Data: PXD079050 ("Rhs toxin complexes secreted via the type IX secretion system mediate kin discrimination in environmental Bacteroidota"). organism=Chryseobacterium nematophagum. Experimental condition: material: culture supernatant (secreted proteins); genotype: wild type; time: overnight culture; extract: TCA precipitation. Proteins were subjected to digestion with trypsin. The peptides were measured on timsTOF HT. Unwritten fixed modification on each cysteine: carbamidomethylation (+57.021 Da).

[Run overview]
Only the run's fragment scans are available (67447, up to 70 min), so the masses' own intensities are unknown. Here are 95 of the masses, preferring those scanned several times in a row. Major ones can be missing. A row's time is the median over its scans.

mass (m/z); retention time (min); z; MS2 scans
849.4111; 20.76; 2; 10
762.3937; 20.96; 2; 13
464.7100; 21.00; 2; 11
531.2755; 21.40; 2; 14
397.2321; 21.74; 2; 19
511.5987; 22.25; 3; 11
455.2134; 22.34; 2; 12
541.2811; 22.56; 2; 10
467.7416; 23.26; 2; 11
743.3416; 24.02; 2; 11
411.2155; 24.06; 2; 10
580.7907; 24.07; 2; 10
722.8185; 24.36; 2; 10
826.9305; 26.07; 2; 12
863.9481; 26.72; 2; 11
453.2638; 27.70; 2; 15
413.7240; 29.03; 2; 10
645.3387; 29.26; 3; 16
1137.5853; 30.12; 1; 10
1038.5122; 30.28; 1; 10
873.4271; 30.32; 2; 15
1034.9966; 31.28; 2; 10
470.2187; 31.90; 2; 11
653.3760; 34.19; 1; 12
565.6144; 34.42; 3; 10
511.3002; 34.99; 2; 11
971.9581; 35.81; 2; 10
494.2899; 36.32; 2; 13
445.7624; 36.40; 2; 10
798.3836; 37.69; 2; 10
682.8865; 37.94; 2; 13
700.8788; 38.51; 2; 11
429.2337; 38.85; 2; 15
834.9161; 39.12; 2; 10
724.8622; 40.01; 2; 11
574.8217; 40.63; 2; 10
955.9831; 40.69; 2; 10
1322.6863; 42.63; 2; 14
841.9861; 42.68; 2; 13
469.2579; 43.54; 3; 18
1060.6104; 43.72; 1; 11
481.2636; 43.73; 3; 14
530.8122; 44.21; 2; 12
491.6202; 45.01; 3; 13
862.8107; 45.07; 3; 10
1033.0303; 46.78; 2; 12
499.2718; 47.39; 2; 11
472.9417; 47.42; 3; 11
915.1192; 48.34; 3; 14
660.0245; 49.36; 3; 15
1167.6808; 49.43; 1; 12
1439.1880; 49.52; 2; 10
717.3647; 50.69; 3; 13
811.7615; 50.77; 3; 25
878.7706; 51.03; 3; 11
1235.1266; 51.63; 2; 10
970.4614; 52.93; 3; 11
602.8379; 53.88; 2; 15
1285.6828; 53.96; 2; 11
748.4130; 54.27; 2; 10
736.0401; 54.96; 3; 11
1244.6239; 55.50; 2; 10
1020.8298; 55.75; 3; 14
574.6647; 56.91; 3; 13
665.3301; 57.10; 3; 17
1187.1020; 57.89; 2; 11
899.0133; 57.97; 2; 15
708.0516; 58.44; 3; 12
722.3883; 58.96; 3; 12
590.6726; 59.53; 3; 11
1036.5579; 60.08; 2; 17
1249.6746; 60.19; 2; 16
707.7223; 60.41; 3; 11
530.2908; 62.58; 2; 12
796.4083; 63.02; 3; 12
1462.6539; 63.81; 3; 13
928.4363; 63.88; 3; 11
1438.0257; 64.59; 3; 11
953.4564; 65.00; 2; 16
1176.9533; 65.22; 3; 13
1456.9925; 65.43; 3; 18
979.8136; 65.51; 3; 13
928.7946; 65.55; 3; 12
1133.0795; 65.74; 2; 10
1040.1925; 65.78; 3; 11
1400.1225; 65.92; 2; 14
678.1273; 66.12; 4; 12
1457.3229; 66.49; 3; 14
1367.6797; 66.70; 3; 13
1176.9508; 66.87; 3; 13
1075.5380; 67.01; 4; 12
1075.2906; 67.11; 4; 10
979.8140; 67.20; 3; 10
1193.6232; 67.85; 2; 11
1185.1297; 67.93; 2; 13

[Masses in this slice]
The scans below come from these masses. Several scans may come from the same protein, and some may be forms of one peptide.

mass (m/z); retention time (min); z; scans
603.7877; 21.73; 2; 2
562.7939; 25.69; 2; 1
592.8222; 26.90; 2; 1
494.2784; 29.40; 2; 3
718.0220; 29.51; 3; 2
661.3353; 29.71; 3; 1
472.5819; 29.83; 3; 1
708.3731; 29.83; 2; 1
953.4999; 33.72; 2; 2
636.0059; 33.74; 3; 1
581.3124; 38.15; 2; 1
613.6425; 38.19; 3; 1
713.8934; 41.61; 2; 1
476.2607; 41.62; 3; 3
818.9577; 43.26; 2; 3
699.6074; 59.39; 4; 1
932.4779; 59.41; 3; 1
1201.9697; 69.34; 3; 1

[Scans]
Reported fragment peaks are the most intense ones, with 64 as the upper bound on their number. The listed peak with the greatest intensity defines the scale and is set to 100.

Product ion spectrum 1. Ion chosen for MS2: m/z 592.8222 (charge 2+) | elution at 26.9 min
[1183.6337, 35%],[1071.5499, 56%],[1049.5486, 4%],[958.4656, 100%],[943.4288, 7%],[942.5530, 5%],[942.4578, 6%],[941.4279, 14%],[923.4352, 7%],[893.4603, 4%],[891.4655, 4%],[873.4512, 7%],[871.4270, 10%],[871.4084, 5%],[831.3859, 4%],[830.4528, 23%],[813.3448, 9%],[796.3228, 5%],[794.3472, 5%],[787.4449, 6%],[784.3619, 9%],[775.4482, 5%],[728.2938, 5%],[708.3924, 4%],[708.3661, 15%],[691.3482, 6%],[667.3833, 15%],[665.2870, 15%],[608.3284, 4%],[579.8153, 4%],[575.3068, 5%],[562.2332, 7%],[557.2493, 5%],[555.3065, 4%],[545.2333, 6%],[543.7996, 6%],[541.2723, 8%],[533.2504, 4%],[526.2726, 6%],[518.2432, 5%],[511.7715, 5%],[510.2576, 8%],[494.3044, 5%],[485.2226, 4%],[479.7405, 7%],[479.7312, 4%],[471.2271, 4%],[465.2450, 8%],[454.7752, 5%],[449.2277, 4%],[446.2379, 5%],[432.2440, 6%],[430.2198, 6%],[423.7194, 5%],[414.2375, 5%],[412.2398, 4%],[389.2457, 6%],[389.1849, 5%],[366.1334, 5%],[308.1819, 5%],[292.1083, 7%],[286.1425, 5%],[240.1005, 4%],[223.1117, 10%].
Proposed peptides:
1) LISYDKGNFK - almost certain
Protein: S9 family peptidase (D1632_12775, A0A3M7L6X9)
Explained peaks: 446.2379 = b8++, 465.2450 = y4, 471.2271 = y8-NH3++, 479.7312 = y8++, 691.3482 = y6-NH3, 708.3661 = y6, 871.4270 = y7, 873.4512 = b8-H2O, 891.4655 = b8, 941.4279 = y8-NH3, 958.4656 = y8, 1071.5499 = y9

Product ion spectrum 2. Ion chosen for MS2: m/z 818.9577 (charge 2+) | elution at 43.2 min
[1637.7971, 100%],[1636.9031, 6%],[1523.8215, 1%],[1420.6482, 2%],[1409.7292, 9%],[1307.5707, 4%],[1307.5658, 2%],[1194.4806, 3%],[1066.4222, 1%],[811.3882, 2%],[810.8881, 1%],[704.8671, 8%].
Proposed peptides:
1) LIKDTDFVIVTMNK - about even
Protein: S9 family peptidase (D1632_12775, A0A3M7L6X9), if the peptide is right
Explained peaks: 1523.8215 = y13, 1636.9031 = precursor

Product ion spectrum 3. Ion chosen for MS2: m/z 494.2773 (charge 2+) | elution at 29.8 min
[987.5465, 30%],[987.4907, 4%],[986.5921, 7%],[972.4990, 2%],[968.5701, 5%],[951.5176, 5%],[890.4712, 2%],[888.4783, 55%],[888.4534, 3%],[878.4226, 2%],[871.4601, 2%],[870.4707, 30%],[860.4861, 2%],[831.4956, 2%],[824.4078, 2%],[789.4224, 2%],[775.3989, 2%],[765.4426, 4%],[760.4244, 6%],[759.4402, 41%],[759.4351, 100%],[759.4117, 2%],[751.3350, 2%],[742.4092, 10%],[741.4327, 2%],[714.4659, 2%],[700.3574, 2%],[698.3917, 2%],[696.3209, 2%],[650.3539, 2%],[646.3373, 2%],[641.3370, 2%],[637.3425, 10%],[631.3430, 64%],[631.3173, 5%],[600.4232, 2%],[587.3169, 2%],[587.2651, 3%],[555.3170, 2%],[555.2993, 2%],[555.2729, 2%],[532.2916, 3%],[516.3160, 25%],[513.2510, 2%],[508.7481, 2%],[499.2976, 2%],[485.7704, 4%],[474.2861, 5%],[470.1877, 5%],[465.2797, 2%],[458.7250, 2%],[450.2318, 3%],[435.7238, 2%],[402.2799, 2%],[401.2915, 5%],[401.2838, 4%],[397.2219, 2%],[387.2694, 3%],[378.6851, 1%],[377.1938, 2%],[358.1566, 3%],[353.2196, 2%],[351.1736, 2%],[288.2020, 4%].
Proposed peptides:
1) VEKDDLIR - almost certain
Protein: S9 family peptidase (D1632_12775, A0A3M7L6X9)
Explained peaks: 288.2020 = y2, 401.2838 = y3, 485.7704 = precursor-NH3++, 516.3160 = y4, 587.2651 = b5, 631.3430 = y5, 700.3574 = b6, 741.4327 = y6-H2O, 742.4092 = y6-NH3, 759.4351 = y6, 870.4707 = y7-H2O, 871.4601 = y7-NH3, 888.4783 = y7, 987.5465 = precursor

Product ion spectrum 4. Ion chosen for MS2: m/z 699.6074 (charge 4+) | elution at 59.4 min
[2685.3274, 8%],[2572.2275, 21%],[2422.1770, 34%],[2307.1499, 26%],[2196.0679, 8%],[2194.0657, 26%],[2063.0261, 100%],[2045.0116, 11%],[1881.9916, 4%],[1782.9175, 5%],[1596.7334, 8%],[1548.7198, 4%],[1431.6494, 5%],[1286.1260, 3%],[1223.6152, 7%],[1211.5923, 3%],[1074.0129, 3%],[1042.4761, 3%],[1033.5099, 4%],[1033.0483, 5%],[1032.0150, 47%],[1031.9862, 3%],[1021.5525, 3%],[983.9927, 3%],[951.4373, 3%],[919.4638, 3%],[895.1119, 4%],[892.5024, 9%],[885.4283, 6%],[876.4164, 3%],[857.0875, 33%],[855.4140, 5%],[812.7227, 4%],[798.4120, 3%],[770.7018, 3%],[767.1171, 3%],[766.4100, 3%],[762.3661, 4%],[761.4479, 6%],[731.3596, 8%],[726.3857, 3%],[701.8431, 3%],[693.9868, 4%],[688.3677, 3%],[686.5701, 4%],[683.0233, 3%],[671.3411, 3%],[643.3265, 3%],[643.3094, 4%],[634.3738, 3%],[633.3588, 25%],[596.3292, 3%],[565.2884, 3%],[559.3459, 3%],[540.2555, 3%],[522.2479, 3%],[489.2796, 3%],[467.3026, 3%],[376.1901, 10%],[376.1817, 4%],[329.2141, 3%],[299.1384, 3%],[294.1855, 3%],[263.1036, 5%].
Proposed peptides:
1) LLFDLMPQLKEEDMAEMKPIEFK - almost certain
Protein: S9 family peptidase (D1632_12775, A0A3M7L6X9)
Explained peaks: 263.1036 = int(FD), 294.1855 = y2, 376.1901 = int(LFD), 467.3026 = int(PQLK), 489.2796 = b4, 633.3588 = y5, 671.3411 = y22++++, 761.4479 = y6, 857.0875 = y21+++, 892.5024 = y7, 919.4638 = y15++, 1021.5525 = y8, 1032.0150 = y17++, 1211.5923 = y20++, 1223.6152 = y10, 1596.7334 = y13, 2045.0116 = y17-H2O, 2063.0261 = y17, 2194.0657 = y18, 2307.1499 = y19, 2422.1770 = y20

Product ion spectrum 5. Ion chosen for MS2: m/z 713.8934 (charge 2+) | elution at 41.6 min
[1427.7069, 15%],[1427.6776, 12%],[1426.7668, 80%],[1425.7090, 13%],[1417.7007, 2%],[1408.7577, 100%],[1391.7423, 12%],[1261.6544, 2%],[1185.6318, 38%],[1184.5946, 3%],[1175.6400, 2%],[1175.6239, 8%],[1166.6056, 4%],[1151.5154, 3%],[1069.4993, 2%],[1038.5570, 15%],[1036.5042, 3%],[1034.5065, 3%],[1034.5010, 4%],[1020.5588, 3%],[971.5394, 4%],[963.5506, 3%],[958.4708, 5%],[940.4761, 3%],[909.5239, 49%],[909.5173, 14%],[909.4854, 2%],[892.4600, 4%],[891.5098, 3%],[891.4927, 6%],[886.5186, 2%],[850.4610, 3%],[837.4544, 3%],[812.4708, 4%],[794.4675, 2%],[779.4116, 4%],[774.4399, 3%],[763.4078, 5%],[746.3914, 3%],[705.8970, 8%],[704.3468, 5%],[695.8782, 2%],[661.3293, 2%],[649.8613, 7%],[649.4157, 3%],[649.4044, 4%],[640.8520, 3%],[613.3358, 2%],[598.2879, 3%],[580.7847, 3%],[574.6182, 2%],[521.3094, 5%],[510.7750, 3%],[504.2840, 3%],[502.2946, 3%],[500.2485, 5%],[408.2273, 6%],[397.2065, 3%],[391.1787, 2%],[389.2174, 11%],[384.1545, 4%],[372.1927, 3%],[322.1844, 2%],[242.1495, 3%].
Proposed peptides:
1) QIFEPYKINFK - almost certain
Protein: S9 family peptidase (D1632_12775, A0A3M7L6X9)
Explained peaks: 242.1495 = b2, 372.1927 = b3-NH3, 389.2174 = b3, 408.2273 = y3, 500.2485 = b4-H2O, 504.2840 = y4-NH3, 510.7750 = y8-H2O++, 521.3094 = y4, 598.2879 = b5-NH3, 640.8520 = y10-H2O++, 649.4044 = y5, 649.8613 = y10++, 812.4708 = y6, 909.5173 = y7, 1020.5588 = y8-H2O, 1038.5570 = y8, 1185.6318 = y9, 1426.7668 = precursor

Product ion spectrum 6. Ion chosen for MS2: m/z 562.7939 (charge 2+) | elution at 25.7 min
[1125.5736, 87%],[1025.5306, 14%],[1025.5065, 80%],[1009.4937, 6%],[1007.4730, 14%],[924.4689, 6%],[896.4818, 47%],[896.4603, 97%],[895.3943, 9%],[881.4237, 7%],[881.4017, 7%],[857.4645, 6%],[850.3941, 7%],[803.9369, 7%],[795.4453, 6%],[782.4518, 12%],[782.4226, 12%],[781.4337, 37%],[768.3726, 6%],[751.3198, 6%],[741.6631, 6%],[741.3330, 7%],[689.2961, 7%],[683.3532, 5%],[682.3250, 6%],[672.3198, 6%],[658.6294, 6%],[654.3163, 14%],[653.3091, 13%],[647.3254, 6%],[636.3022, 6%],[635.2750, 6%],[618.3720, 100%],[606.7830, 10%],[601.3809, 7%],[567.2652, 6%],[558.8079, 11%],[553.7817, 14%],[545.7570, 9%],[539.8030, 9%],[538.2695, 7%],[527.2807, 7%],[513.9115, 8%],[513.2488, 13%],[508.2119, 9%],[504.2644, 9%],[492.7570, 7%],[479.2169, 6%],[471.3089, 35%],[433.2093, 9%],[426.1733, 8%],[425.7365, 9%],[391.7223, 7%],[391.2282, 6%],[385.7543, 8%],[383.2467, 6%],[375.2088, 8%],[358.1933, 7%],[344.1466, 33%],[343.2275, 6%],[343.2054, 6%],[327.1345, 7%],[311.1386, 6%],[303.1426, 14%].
Proposed peptides:
1) VEDYFARPK - almost certain
Protein: S9 family peptidase (D1632_12775, A0A3M7L6X9)
Explained peaks: 311.1386 = int(YF), 344.1466 = b3, 383.2467 = y3-NH3, 391.2282 = y6++, 471.3089 = y4, 513.2488 = y8++, 553.7817 = precursor-H2O++, 618.3720 = y5, 781.4337 = y6, 881.4237 = b7, 896.4603 = y7, 1025.5065 = y8

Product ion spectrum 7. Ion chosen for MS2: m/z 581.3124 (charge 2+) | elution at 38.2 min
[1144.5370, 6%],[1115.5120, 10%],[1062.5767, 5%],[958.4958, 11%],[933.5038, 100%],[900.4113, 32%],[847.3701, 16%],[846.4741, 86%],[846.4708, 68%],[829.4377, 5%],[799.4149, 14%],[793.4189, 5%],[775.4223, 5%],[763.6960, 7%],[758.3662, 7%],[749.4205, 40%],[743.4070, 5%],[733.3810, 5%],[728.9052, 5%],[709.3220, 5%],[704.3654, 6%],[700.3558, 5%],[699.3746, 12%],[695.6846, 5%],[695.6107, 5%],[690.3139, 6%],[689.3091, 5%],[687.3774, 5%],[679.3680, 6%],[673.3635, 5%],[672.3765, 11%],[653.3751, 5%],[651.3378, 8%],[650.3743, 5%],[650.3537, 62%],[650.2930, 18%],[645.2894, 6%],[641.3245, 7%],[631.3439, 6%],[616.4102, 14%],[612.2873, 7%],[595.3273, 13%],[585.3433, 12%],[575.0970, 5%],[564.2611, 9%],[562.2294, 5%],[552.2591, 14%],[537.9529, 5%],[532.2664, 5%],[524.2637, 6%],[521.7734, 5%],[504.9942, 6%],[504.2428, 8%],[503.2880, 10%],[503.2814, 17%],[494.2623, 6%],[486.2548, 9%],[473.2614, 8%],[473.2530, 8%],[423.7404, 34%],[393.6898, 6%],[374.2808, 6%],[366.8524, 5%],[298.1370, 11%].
Proposed peptides:
1) EVSPVFQIDK - almost certain
Protein: S9 family peptidase (D1632_12775, A0A3M7L6X9)
Explained peaks: 298.1370 = b3-H2O, 423.7404 = y7++, 486.2548 = y4-NH3, 494.2623 = b5-H2O, 503.2814 = y4, 504.2428 = int(FQID), 585.3433 = int(PVFQI), 641.3245 = b6-H2O, 650.3537 = y5, 749.4205 = y6, 829.4377 = y7-NH3, 846.4708 = y7, 933.5038 = y8

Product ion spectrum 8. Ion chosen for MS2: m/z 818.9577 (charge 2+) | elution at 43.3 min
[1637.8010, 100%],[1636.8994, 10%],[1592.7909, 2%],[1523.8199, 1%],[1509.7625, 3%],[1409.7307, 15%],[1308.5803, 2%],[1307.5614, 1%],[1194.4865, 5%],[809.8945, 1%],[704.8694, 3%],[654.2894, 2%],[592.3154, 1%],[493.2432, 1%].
Proposed peptides:
1) LIKDTDFVIVTMNK - about even
Protein: S9 family peptidase (D1632_12775, A0A3M7L6X9), if the peptide is right
Explained peaks: 493.2432 = y4, 592.3154 = y5, 1523.8199 = y13, 1636.8994 = precursor

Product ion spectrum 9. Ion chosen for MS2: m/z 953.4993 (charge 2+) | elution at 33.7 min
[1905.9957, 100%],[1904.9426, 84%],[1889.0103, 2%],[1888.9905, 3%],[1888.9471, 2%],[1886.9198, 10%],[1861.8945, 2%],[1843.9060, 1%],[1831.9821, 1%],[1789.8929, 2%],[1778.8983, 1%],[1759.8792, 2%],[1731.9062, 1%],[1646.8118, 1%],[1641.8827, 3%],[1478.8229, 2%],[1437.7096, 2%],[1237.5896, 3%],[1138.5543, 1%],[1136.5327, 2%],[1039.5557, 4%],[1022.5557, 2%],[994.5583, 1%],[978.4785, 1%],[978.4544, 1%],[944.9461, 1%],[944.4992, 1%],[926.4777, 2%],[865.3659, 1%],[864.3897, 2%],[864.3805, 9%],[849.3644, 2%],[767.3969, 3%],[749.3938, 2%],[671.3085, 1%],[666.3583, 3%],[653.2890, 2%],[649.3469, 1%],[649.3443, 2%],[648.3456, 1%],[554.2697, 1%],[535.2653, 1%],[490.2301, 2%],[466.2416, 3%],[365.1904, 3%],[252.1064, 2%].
Proposed peptides:
1) TYYKDLQTDKYNLLK - highly likely
Protein: S9 family peptidase (D1632_12775, A0A3M7L6X9)
Explained peaks: 653.2890 = b5-H2O, 671.3085 = b5, 944.4992 = precursor-H2O++, 994.5583 = y8, 1478.8229 = y12, 1641.8827 = y13, 1646.8118 = b13, 1731.9062 = a14, 1759.8792 = b14, 1905.9957 = precursor

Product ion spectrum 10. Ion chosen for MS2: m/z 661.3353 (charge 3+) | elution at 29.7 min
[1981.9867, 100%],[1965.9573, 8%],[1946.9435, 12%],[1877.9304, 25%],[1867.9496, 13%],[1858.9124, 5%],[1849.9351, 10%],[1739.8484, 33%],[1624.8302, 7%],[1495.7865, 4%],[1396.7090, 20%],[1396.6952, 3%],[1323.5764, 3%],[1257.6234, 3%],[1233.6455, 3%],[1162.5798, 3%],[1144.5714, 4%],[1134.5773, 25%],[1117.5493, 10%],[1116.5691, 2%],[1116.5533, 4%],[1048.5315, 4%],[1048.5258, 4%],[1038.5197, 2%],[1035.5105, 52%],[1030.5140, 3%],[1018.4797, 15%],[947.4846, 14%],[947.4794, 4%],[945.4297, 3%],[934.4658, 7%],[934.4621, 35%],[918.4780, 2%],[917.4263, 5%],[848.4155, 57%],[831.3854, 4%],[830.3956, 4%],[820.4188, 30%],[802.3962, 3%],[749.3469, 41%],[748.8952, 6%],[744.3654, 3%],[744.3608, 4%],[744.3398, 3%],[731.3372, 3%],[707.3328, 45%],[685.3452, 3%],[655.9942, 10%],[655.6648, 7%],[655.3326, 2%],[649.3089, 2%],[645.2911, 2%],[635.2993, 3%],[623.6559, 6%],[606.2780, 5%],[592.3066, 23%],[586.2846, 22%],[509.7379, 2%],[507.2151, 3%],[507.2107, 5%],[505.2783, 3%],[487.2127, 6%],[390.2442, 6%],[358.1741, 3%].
Proposed peptides:
1) NKDEVYVVTNLDSDKSR - almost certain
Protein: S9 family peptidase (D1632_12775, A0A3M7L6X9)
Explained peaks: 358.1741 = b3, 390.2442 = y3, 487.2127 = b4, 505.2783 = y4, 507.2107 = int(DEVY), 586.2846 = b5, 592.3066 = y5, 655.3326 = precursor-H2O+++, 655.6648 = precursor-NH3+++, 655.9942 = precursor-NH3+++ iso1, 707.3328 = y6, 731.3372 = b6-H2O, 749.3469 = b6, 820.4188 = y7, 831.3854 = b7-NH3, 848.4155 = b7, 917.4263 = y8-NH3, 934.4621 = y8, 934.4658 = y16++, 947.4846 = b8, 1018.4797 = y9-NH3, 1030.5140 = b9-H2O, 1035.5105 = y9, 1048.5315 = b9, 1116.5691 = y10-H2O, 1117.5493 = y10-NH3, 1134.5773 = y10, 1144.5714 = b10-H2O, 1162.5798 = b10, 1233.6455 = y11, 1396.7090 = y12, 1495.7865 = y13, 1624.8302 = y14, 1739.8484 = y15, 1849.9351 = y16-H2O, 1867.9496 = y16, 1981.9867 = precursor

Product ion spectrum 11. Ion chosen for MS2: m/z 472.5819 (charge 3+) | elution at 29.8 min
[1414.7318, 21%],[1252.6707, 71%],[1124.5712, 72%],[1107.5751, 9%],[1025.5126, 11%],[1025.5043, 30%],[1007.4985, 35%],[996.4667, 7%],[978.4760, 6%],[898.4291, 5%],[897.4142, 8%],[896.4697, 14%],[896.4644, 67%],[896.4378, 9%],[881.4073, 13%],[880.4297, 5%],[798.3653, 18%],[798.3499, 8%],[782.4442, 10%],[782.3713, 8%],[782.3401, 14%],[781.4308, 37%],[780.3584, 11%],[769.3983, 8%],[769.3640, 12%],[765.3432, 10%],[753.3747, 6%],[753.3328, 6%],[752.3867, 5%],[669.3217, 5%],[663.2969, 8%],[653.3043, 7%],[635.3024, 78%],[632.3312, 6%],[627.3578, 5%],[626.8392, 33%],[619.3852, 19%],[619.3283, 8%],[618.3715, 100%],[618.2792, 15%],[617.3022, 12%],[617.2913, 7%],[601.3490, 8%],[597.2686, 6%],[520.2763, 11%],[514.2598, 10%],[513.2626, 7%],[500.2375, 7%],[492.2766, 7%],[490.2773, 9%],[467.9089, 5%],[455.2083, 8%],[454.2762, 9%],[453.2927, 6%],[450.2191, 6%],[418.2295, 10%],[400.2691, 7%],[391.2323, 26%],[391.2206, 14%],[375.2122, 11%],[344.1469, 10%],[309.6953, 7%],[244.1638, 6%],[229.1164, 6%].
Compared with scan 6, the neutral mass is about 291.15 Da heavier. Shared peaks include that scan's y5, y6, y6++, y7 and y8. Moved by the same mass: that scan's b3 to 635.3024 (b5 here).
Proposed peptides:
1) YKVEDYFARPK - almost certain
Protein: S9 family peptidase (D1632_12775, A0A3M7L6X9)
Explained peaks: 229.1164 = int(VE), 244.1638 = y2, 309.6953 = y5++, 344.1469 = int(VED), 375.2122 = int(FAR), 391.2206 = y6++, 391.2323 = b3, 400.2691 = y3, 418.2295 = y10+++, 453.2927 = y4-H2O, 454.2762 = y4-NH3, 513.2626 = y8++, 520.2763 = b4, 601.3490 = y5-NH3, 617.2913 = b5-H2O, 618.2792 = b5-NH3, 618.3715 = y5, 626.8392 = y10++, 635.3024 = b5, 780.3584 = b6-H2O, 781.4308 = y6, 798.3653 = b6, 896.4644 = y7, 1007.4985 = y8-H2O, 1025.5043 = y8, 1124.5712 = y9, 1252.6707 = y10

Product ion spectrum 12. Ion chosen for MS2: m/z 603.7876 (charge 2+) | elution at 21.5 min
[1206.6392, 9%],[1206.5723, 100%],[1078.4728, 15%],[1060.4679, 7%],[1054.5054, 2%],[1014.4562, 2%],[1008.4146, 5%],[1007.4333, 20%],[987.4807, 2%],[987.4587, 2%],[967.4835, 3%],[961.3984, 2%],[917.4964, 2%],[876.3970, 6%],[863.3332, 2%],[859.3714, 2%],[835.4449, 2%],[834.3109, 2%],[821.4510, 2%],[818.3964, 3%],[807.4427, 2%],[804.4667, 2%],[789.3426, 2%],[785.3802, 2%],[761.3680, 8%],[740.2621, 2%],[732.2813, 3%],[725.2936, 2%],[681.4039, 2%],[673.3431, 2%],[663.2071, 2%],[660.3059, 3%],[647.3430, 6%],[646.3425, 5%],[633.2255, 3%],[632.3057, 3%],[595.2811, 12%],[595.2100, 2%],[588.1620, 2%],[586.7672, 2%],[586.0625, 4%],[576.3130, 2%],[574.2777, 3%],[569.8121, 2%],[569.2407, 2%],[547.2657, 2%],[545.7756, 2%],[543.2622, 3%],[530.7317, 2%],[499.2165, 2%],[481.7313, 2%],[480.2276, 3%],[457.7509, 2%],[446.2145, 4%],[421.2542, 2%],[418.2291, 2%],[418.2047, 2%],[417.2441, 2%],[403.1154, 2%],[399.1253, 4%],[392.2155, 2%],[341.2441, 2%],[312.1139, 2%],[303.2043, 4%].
Proposed peptides:
1) KAMDDVEDGVK - almost certain
Protein: S9 family peptidase (D1632_12775, A0A3M7L6X9)
Explained peaks: 303.2043 = y3, 418.2291 = y4, 446.2145 = b4, 530.7317 = b10++, 547.2657 = y5, 595.2811 = precursor-NH3++, 632.3057 = a6, 646.3425 = y6, 660.3059 = b6, 761.3680 = y7, 789.3426 = b7, 859.3714 = y8-NH3, 876.3970 = y8, 961.3984 = b9, 1007.4333 = y9, 1060.4679 = b10, 1078.4728 = y10, 1206.5723 = precursor

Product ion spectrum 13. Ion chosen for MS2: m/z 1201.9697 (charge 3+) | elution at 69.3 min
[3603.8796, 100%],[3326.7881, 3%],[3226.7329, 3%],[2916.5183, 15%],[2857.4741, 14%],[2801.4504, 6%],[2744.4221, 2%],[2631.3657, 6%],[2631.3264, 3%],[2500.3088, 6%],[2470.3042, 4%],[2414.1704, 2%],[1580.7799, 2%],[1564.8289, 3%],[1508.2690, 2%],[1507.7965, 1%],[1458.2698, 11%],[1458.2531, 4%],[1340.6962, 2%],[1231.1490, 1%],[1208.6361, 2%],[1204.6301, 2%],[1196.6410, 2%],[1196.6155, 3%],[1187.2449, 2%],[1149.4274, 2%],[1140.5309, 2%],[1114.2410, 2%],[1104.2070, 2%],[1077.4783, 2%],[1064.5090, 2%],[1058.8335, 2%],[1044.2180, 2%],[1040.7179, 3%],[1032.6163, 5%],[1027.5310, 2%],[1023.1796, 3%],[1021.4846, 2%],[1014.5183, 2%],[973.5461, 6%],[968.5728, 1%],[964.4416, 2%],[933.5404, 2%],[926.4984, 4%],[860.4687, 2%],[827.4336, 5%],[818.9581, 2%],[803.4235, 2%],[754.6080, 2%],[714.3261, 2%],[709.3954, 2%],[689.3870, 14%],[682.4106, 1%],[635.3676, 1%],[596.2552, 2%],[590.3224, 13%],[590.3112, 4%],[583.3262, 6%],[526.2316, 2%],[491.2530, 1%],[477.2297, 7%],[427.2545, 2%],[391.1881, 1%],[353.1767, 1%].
Proposed peptides:
1) YDVVLVGGGIMSATLATLLHEFDPNLEIAIFER - highly likely
Protein: Probable malate:quinone oxidoreductase (mqo, A0A3M7LAN0)
Explained peaks: 427.2545 = int(DVVL), 477.2297 = b4, 590.3224 = b5, 689.3870 = b6, 803.4235 = b8, 973.5461 = b10, 1458.2531 = y27++, 1507.7965 = y28++, 2500.3088 = b24, 2631.3657 = y23, 2744.4221 = y24, 2801.4504 = y25, 3226.7329 = y30, 3603.8796 = precursor

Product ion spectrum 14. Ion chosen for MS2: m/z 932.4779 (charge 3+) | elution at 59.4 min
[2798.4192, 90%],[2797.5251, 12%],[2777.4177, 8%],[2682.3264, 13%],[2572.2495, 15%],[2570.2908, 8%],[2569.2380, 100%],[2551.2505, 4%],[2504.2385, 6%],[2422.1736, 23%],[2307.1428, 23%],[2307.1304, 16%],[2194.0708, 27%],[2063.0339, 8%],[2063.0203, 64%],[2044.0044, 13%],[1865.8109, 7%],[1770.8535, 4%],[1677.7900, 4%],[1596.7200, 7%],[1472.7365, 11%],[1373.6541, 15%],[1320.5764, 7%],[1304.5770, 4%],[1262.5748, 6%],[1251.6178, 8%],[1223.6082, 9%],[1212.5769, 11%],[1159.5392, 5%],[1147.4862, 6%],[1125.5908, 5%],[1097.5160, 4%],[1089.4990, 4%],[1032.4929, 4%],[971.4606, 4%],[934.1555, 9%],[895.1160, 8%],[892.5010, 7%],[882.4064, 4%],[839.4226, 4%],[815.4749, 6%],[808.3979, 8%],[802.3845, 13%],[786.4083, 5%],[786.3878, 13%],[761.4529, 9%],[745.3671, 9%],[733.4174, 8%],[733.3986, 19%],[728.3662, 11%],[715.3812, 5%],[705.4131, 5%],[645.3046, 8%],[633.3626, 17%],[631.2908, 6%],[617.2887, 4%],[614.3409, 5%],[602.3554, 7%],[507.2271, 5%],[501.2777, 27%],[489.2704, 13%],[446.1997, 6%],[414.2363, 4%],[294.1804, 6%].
Same neutral mass as scan 4, in a different charge state and at about the same time. Shared peaks include scan 4's y6, y7, y10, y13, y17, y18, y19 and y20.
Proposed peptides:
1) LLFDLMPQLKEEDMAEMKPIEFK - almost certain
Protein: S9 family peptidase (D1632_12775, A0A3M7L6X9)
Explained peaks: 294.1804 = y2, 489.2704 = b4, 507.2271 = int(FDLM), 602.3554 = b5, 633.3626 = y5, 715.3812 = b6-H2O, 733.3986 = b6, 761.4529 = y6, 892.5010 = y7, 1097.5160 = y18++, 1223.6082 = y10, 1251.6178 = b21++, 1596.7200 = y13, 2063.0203 = y17, 2194.0708 = y18, 2307.1428 = y19, 2422.1736 = y20, 2551.2505 = y21-H2O, 2569.2380 = y21, 2682.3264 = y22
Further peaks fit a co-eluting peptide: NMVTGAAQMDGAILVCAATDGPM[+15.9949]PQTR, charge 3, m/z 931.43; its peaks: 501.2777 = y4, 645.3046 = b7, 745.3671 = y6, 802.3845 = y7, 1089.4990 = y10, 1147.4862 = b12, 1373.6541 = b14

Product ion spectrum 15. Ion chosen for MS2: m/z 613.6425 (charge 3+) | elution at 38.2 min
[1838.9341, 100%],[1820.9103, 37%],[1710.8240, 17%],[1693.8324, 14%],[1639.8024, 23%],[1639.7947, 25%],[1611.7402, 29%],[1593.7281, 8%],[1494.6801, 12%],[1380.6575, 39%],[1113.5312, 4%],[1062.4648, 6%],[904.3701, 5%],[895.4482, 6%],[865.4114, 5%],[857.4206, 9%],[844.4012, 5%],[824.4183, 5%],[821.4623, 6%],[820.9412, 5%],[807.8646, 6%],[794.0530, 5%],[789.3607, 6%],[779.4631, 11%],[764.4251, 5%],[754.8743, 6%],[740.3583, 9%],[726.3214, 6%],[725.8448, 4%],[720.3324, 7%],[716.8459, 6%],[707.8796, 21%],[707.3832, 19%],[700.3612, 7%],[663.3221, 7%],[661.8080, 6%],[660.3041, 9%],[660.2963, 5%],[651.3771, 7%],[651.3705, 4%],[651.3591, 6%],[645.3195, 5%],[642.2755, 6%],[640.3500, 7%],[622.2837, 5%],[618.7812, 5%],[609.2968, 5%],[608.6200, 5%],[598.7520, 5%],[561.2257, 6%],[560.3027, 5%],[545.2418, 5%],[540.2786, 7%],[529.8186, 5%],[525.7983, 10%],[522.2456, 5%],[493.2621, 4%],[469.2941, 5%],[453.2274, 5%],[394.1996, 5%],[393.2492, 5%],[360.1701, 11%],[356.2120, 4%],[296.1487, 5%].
Relative to scan 12, this peptide measures about 632.35 Da heavier. The peaks in common include scan 12's b6. Shifted by that mass: that scan's y9 to 1639.7947 (y14 here), y10 to 1710.8240 (y15 here).
Proposed peptides:
1) KAMDDVEDGVKYVIEK - almost certain
Protein: S9 family peptidase (D1632_12775, A0A3M7L6X9)
Explained peaks: 525.7983 = y9++, 561.2257 = b5, 651.3705 = y5, 660.3041 = b6, 716.8459 = b13-H2O++, 725.8448 = b13++, 754.8743 = y13++, 779.4631 = y6, 904.3701 = b8, 1639.7947 = y14, 1710.8240 = y15

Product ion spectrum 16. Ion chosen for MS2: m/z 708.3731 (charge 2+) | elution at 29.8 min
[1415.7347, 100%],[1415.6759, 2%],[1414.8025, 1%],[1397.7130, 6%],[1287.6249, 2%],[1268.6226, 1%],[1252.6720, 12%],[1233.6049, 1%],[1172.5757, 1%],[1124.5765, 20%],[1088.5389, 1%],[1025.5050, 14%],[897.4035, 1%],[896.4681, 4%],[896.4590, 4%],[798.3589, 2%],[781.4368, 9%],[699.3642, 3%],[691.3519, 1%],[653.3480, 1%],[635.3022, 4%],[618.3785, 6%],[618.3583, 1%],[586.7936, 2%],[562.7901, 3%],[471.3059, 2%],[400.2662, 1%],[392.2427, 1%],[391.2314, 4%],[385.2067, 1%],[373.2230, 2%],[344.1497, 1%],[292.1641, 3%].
The same neutral mass as scan 11, in a different charge state and at about the same time. Recurring here: that scan's b6, y3, y5, y6, y7, y8, y9 and y10.
Proposed peptides:
1) YKVEDYFARPK - almost certain
Protein: S9 family peptidase (D1632_12775, A0A3M7L6X9)
Explained peaks: 292.1641 = b2, 373.2230 = b3-H2O, 391.2314 = b3, 400.2662 = y3, 471.3059 = y4, 562.7901 = y9++, 586.7936 = b9++, 618.3785 = y5, 635.3022 = b5, 699.3642 = precursor-H2O++, 781.4368 = y6, 798.3589 = b6, 896.4590 = y7, 1025.5050 = y8, 1124.5765 = y9, 1172.5757 = b9, 1252.6720 = y10, 1415.7347 = precursor

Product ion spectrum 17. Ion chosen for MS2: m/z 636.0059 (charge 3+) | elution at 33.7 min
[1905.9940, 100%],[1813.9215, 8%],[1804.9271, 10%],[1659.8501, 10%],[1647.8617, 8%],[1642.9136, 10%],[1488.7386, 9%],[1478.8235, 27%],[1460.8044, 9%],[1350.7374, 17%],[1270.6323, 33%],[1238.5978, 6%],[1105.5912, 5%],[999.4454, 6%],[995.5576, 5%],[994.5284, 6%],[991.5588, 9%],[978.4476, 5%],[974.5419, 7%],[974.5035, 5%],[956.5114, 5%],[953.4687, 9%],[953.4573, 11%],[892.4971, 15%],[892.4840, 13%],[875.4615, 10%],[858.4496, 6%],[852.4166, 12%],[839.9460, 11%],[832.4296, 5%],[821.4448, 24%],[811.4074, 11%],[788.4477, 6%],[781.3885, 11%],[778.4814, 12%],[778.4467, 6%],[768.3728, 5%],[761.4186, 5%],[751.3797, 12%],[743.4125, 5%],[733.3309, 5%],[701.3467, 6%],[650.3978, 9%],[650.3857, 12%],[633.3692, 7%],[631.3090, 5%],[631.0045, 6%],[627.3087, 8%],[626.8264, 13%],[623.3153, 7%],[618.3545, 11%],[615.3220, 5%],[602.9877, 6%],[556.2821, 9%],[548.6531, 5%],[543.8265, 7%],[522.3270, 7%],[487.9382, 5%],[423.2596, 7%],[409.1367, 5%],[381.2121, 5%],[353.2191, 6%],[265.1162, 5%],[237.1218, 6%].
Proposed peptides:
1) TYYKDLQTDKYNLLK - almost certain
Protein: S9 family peptidase (D1632_12775, A0A3M7L6X9)
Explained peaks: 237.1218 = a2, 265.1162 = b2, 556.2821 = b4, 618.3545 = y10++, 633.3692 = y5-NH3, 650.3857 = y5, 701.3467 = b11-H2O++, 778.4814 = y6, 821.4448 = y13++, 1105.5912 = y9-NH3, 1238.5978 = b10-H2O, 1350.7374 = y11, 1460.8044 = y12-H2O, 1478.8235 = y12, 1804.9271 = y14, 1905.9940 = precursor

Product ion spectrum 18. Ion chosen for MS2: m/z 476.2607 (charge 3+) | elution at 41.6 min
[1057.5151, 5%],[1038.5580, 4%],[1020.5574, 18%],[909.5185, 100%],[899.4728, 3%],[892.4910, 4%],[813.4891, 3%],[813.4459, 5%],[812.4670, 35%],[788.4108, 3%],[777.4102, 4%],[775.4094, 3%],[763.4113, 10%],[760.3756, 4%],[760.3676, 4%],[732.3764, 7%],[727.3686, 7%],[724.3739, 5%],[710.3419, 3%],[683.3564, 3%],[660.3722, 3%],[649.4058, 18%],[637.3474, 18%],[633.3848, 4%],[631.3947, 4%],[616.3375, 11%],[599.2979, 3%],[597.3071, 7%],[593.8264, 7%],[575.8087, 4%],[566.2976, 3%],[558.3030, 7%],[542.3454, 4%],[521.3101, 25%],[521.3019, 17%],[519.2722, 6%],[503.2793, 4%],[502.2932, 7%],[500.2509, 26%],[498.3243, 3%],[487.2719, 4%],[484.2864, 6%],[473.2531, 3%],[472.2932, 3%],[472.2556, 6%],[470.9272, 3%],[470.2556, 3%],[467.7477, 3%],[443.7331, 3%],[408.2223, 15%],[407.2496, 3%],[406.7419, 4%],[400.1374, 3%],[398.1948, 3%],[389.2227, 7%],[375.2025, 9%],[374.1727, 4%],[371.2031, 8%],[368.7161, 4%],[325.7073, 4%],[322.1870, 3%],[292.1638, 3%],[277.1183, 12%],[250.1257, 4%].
Same neutral mass as scan 5, at another charge and at about the same time. The peaks in common include that scan's b3, y3, y4, y5, y6, y7 and y8.
Proposed peptides:
1) QIFEPYKINFK - almost certain
Protein: S9 family peptidase (D1632_12775, A0A3M7L6X9)
Explained peaks: 277.1183 = int(FE), 292.1638 = int(YK), 371.2031 = b3-H2O, 374.1727 = int(FEP), 375.2025 = int(INF), 389.2227 = b3, 406.7419 = y6++, 408.2223 = y3, 470.2556 = precursor-H2O+++, 500.2509 = b4-H2O, 521.3101 = y4, 558.3030 = b9-H2O++, 597.3071 = b5-H2O, 649.4058 = y5, 760.3676 = b6-H2O, 763.4113 = int(PYKINF), 812.4670 = y6, 892.4910 = y7-NH3, 909.5185 = y7, 1020.5574 = y8-H2O, 1038.5580 = y8

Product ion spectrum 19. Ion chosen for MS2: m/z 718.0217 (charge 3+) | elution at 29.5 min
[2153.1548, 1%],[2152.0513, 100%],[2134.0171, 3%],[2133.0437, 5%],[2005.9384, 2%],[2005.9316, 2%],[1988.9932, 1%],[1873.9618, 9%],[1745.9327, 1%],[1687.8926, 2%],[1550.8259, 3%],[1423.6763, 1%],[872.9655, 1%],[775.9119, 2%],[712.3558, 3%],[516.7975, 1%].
Proposed peptides:
1) YDEGHGFGKEPNRIELYK - highly likely
Protein: S9 family peptidase (D1632_12775, A0A3M7L6X9)
Explained peaks: 516.7975 = y8++, 712.3558 = precursor-NH3+++, 775.9119 = y13++, 872.9655 = y15++, 1550.8259 = y13, 1687.8926 = y14, 1873.9618 = y16, 1988.9932 = y17, 2005.9384 = b17, 2152.0513 = precursor

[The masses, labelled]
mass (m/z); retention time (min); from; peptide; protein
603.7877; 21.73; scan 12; KAMDDVEDGVK; S9 family peptidase (A0A3M7L6X9)
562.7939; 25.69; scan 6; VEDYFARPK; S9 family peptidase (A0A3M7L6X9)
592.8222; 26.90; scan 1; LISYDKGNFK; S9 family peptidase (A0A3M7L6X9)
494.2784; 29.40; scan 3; VEKDDLIR; S9 family peptidase (A0A3M7L6X9)
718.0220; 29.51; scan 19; YDEGHGFGKEPNRIELYK; S9 family peptidase (A0A3M7L6X9)
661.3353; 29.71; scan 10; NKDEVYVVTNLDSDKSR; S9 family peptidase (A0A3M7L6X9)
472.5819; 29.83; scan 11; YKVEDYFARPK; S9 family peptidase (A0A3M7L6X9)
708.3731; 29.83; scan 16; YKVEDYFARPK; S9 family peptidase (A0A3M7L6X9)
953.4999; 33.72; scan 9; TYYKDLQTDKYNLLK; S9 family peptidase (A0A3M7L6X9)
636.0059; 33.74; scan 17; TYYKDLQTDKYNLLK; S9 family peptidase (A0A3M7L6X9)
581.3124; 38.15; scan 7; EVSPVFQIDK; S9 family peptidase (A0A3M7L6X9)
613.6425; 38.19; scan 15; KAMDDVEDGVKYVIEK; S9 family peptidase (A0A3M7L6X9)
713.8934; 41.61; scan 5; QIFEPYKINFK; S9 family peptidase (A0A3M7L6X9)
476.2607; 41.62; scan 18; QIFEPYKINFK; S9 family peptidase (A0A3M7L6X9)
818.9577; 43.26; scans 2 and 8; LIKDTDFVIVTMNK (uncertain); S9 family peptidase (A0A3M7L6X9), if the peptide is right
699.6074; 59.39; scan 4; LLFDLMPQLKEEDMAEMKPIEFK; S9 family peptidase (A0A3M7L6X9)
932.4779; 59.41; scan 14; LLFDLMPQLKEEDMAEMKPIEFK; S9 family peptidase (A0A3M7L6X9)
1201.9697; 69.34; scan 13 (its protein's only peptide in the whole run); YDVVLVGGGIMSATLATLLHEFDPNLEIAIFER; mqo (rests on one peptide)

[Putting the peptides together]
- Scans 1, 3, 4, 5, 6, 7, 9, 10, 11, 12, 14, 15, 16, 17, 18 and 19: 12 peptides of S9 family peptidase (D1632_12775, A0A3M7L6X9). These scans cover residues 46-66, 107-114, 181-191, 233-247, 266-282, 391-413, 495-510, 589-598 and 639-656 of its 668 residues. Scans 2 and 8 may belong here too.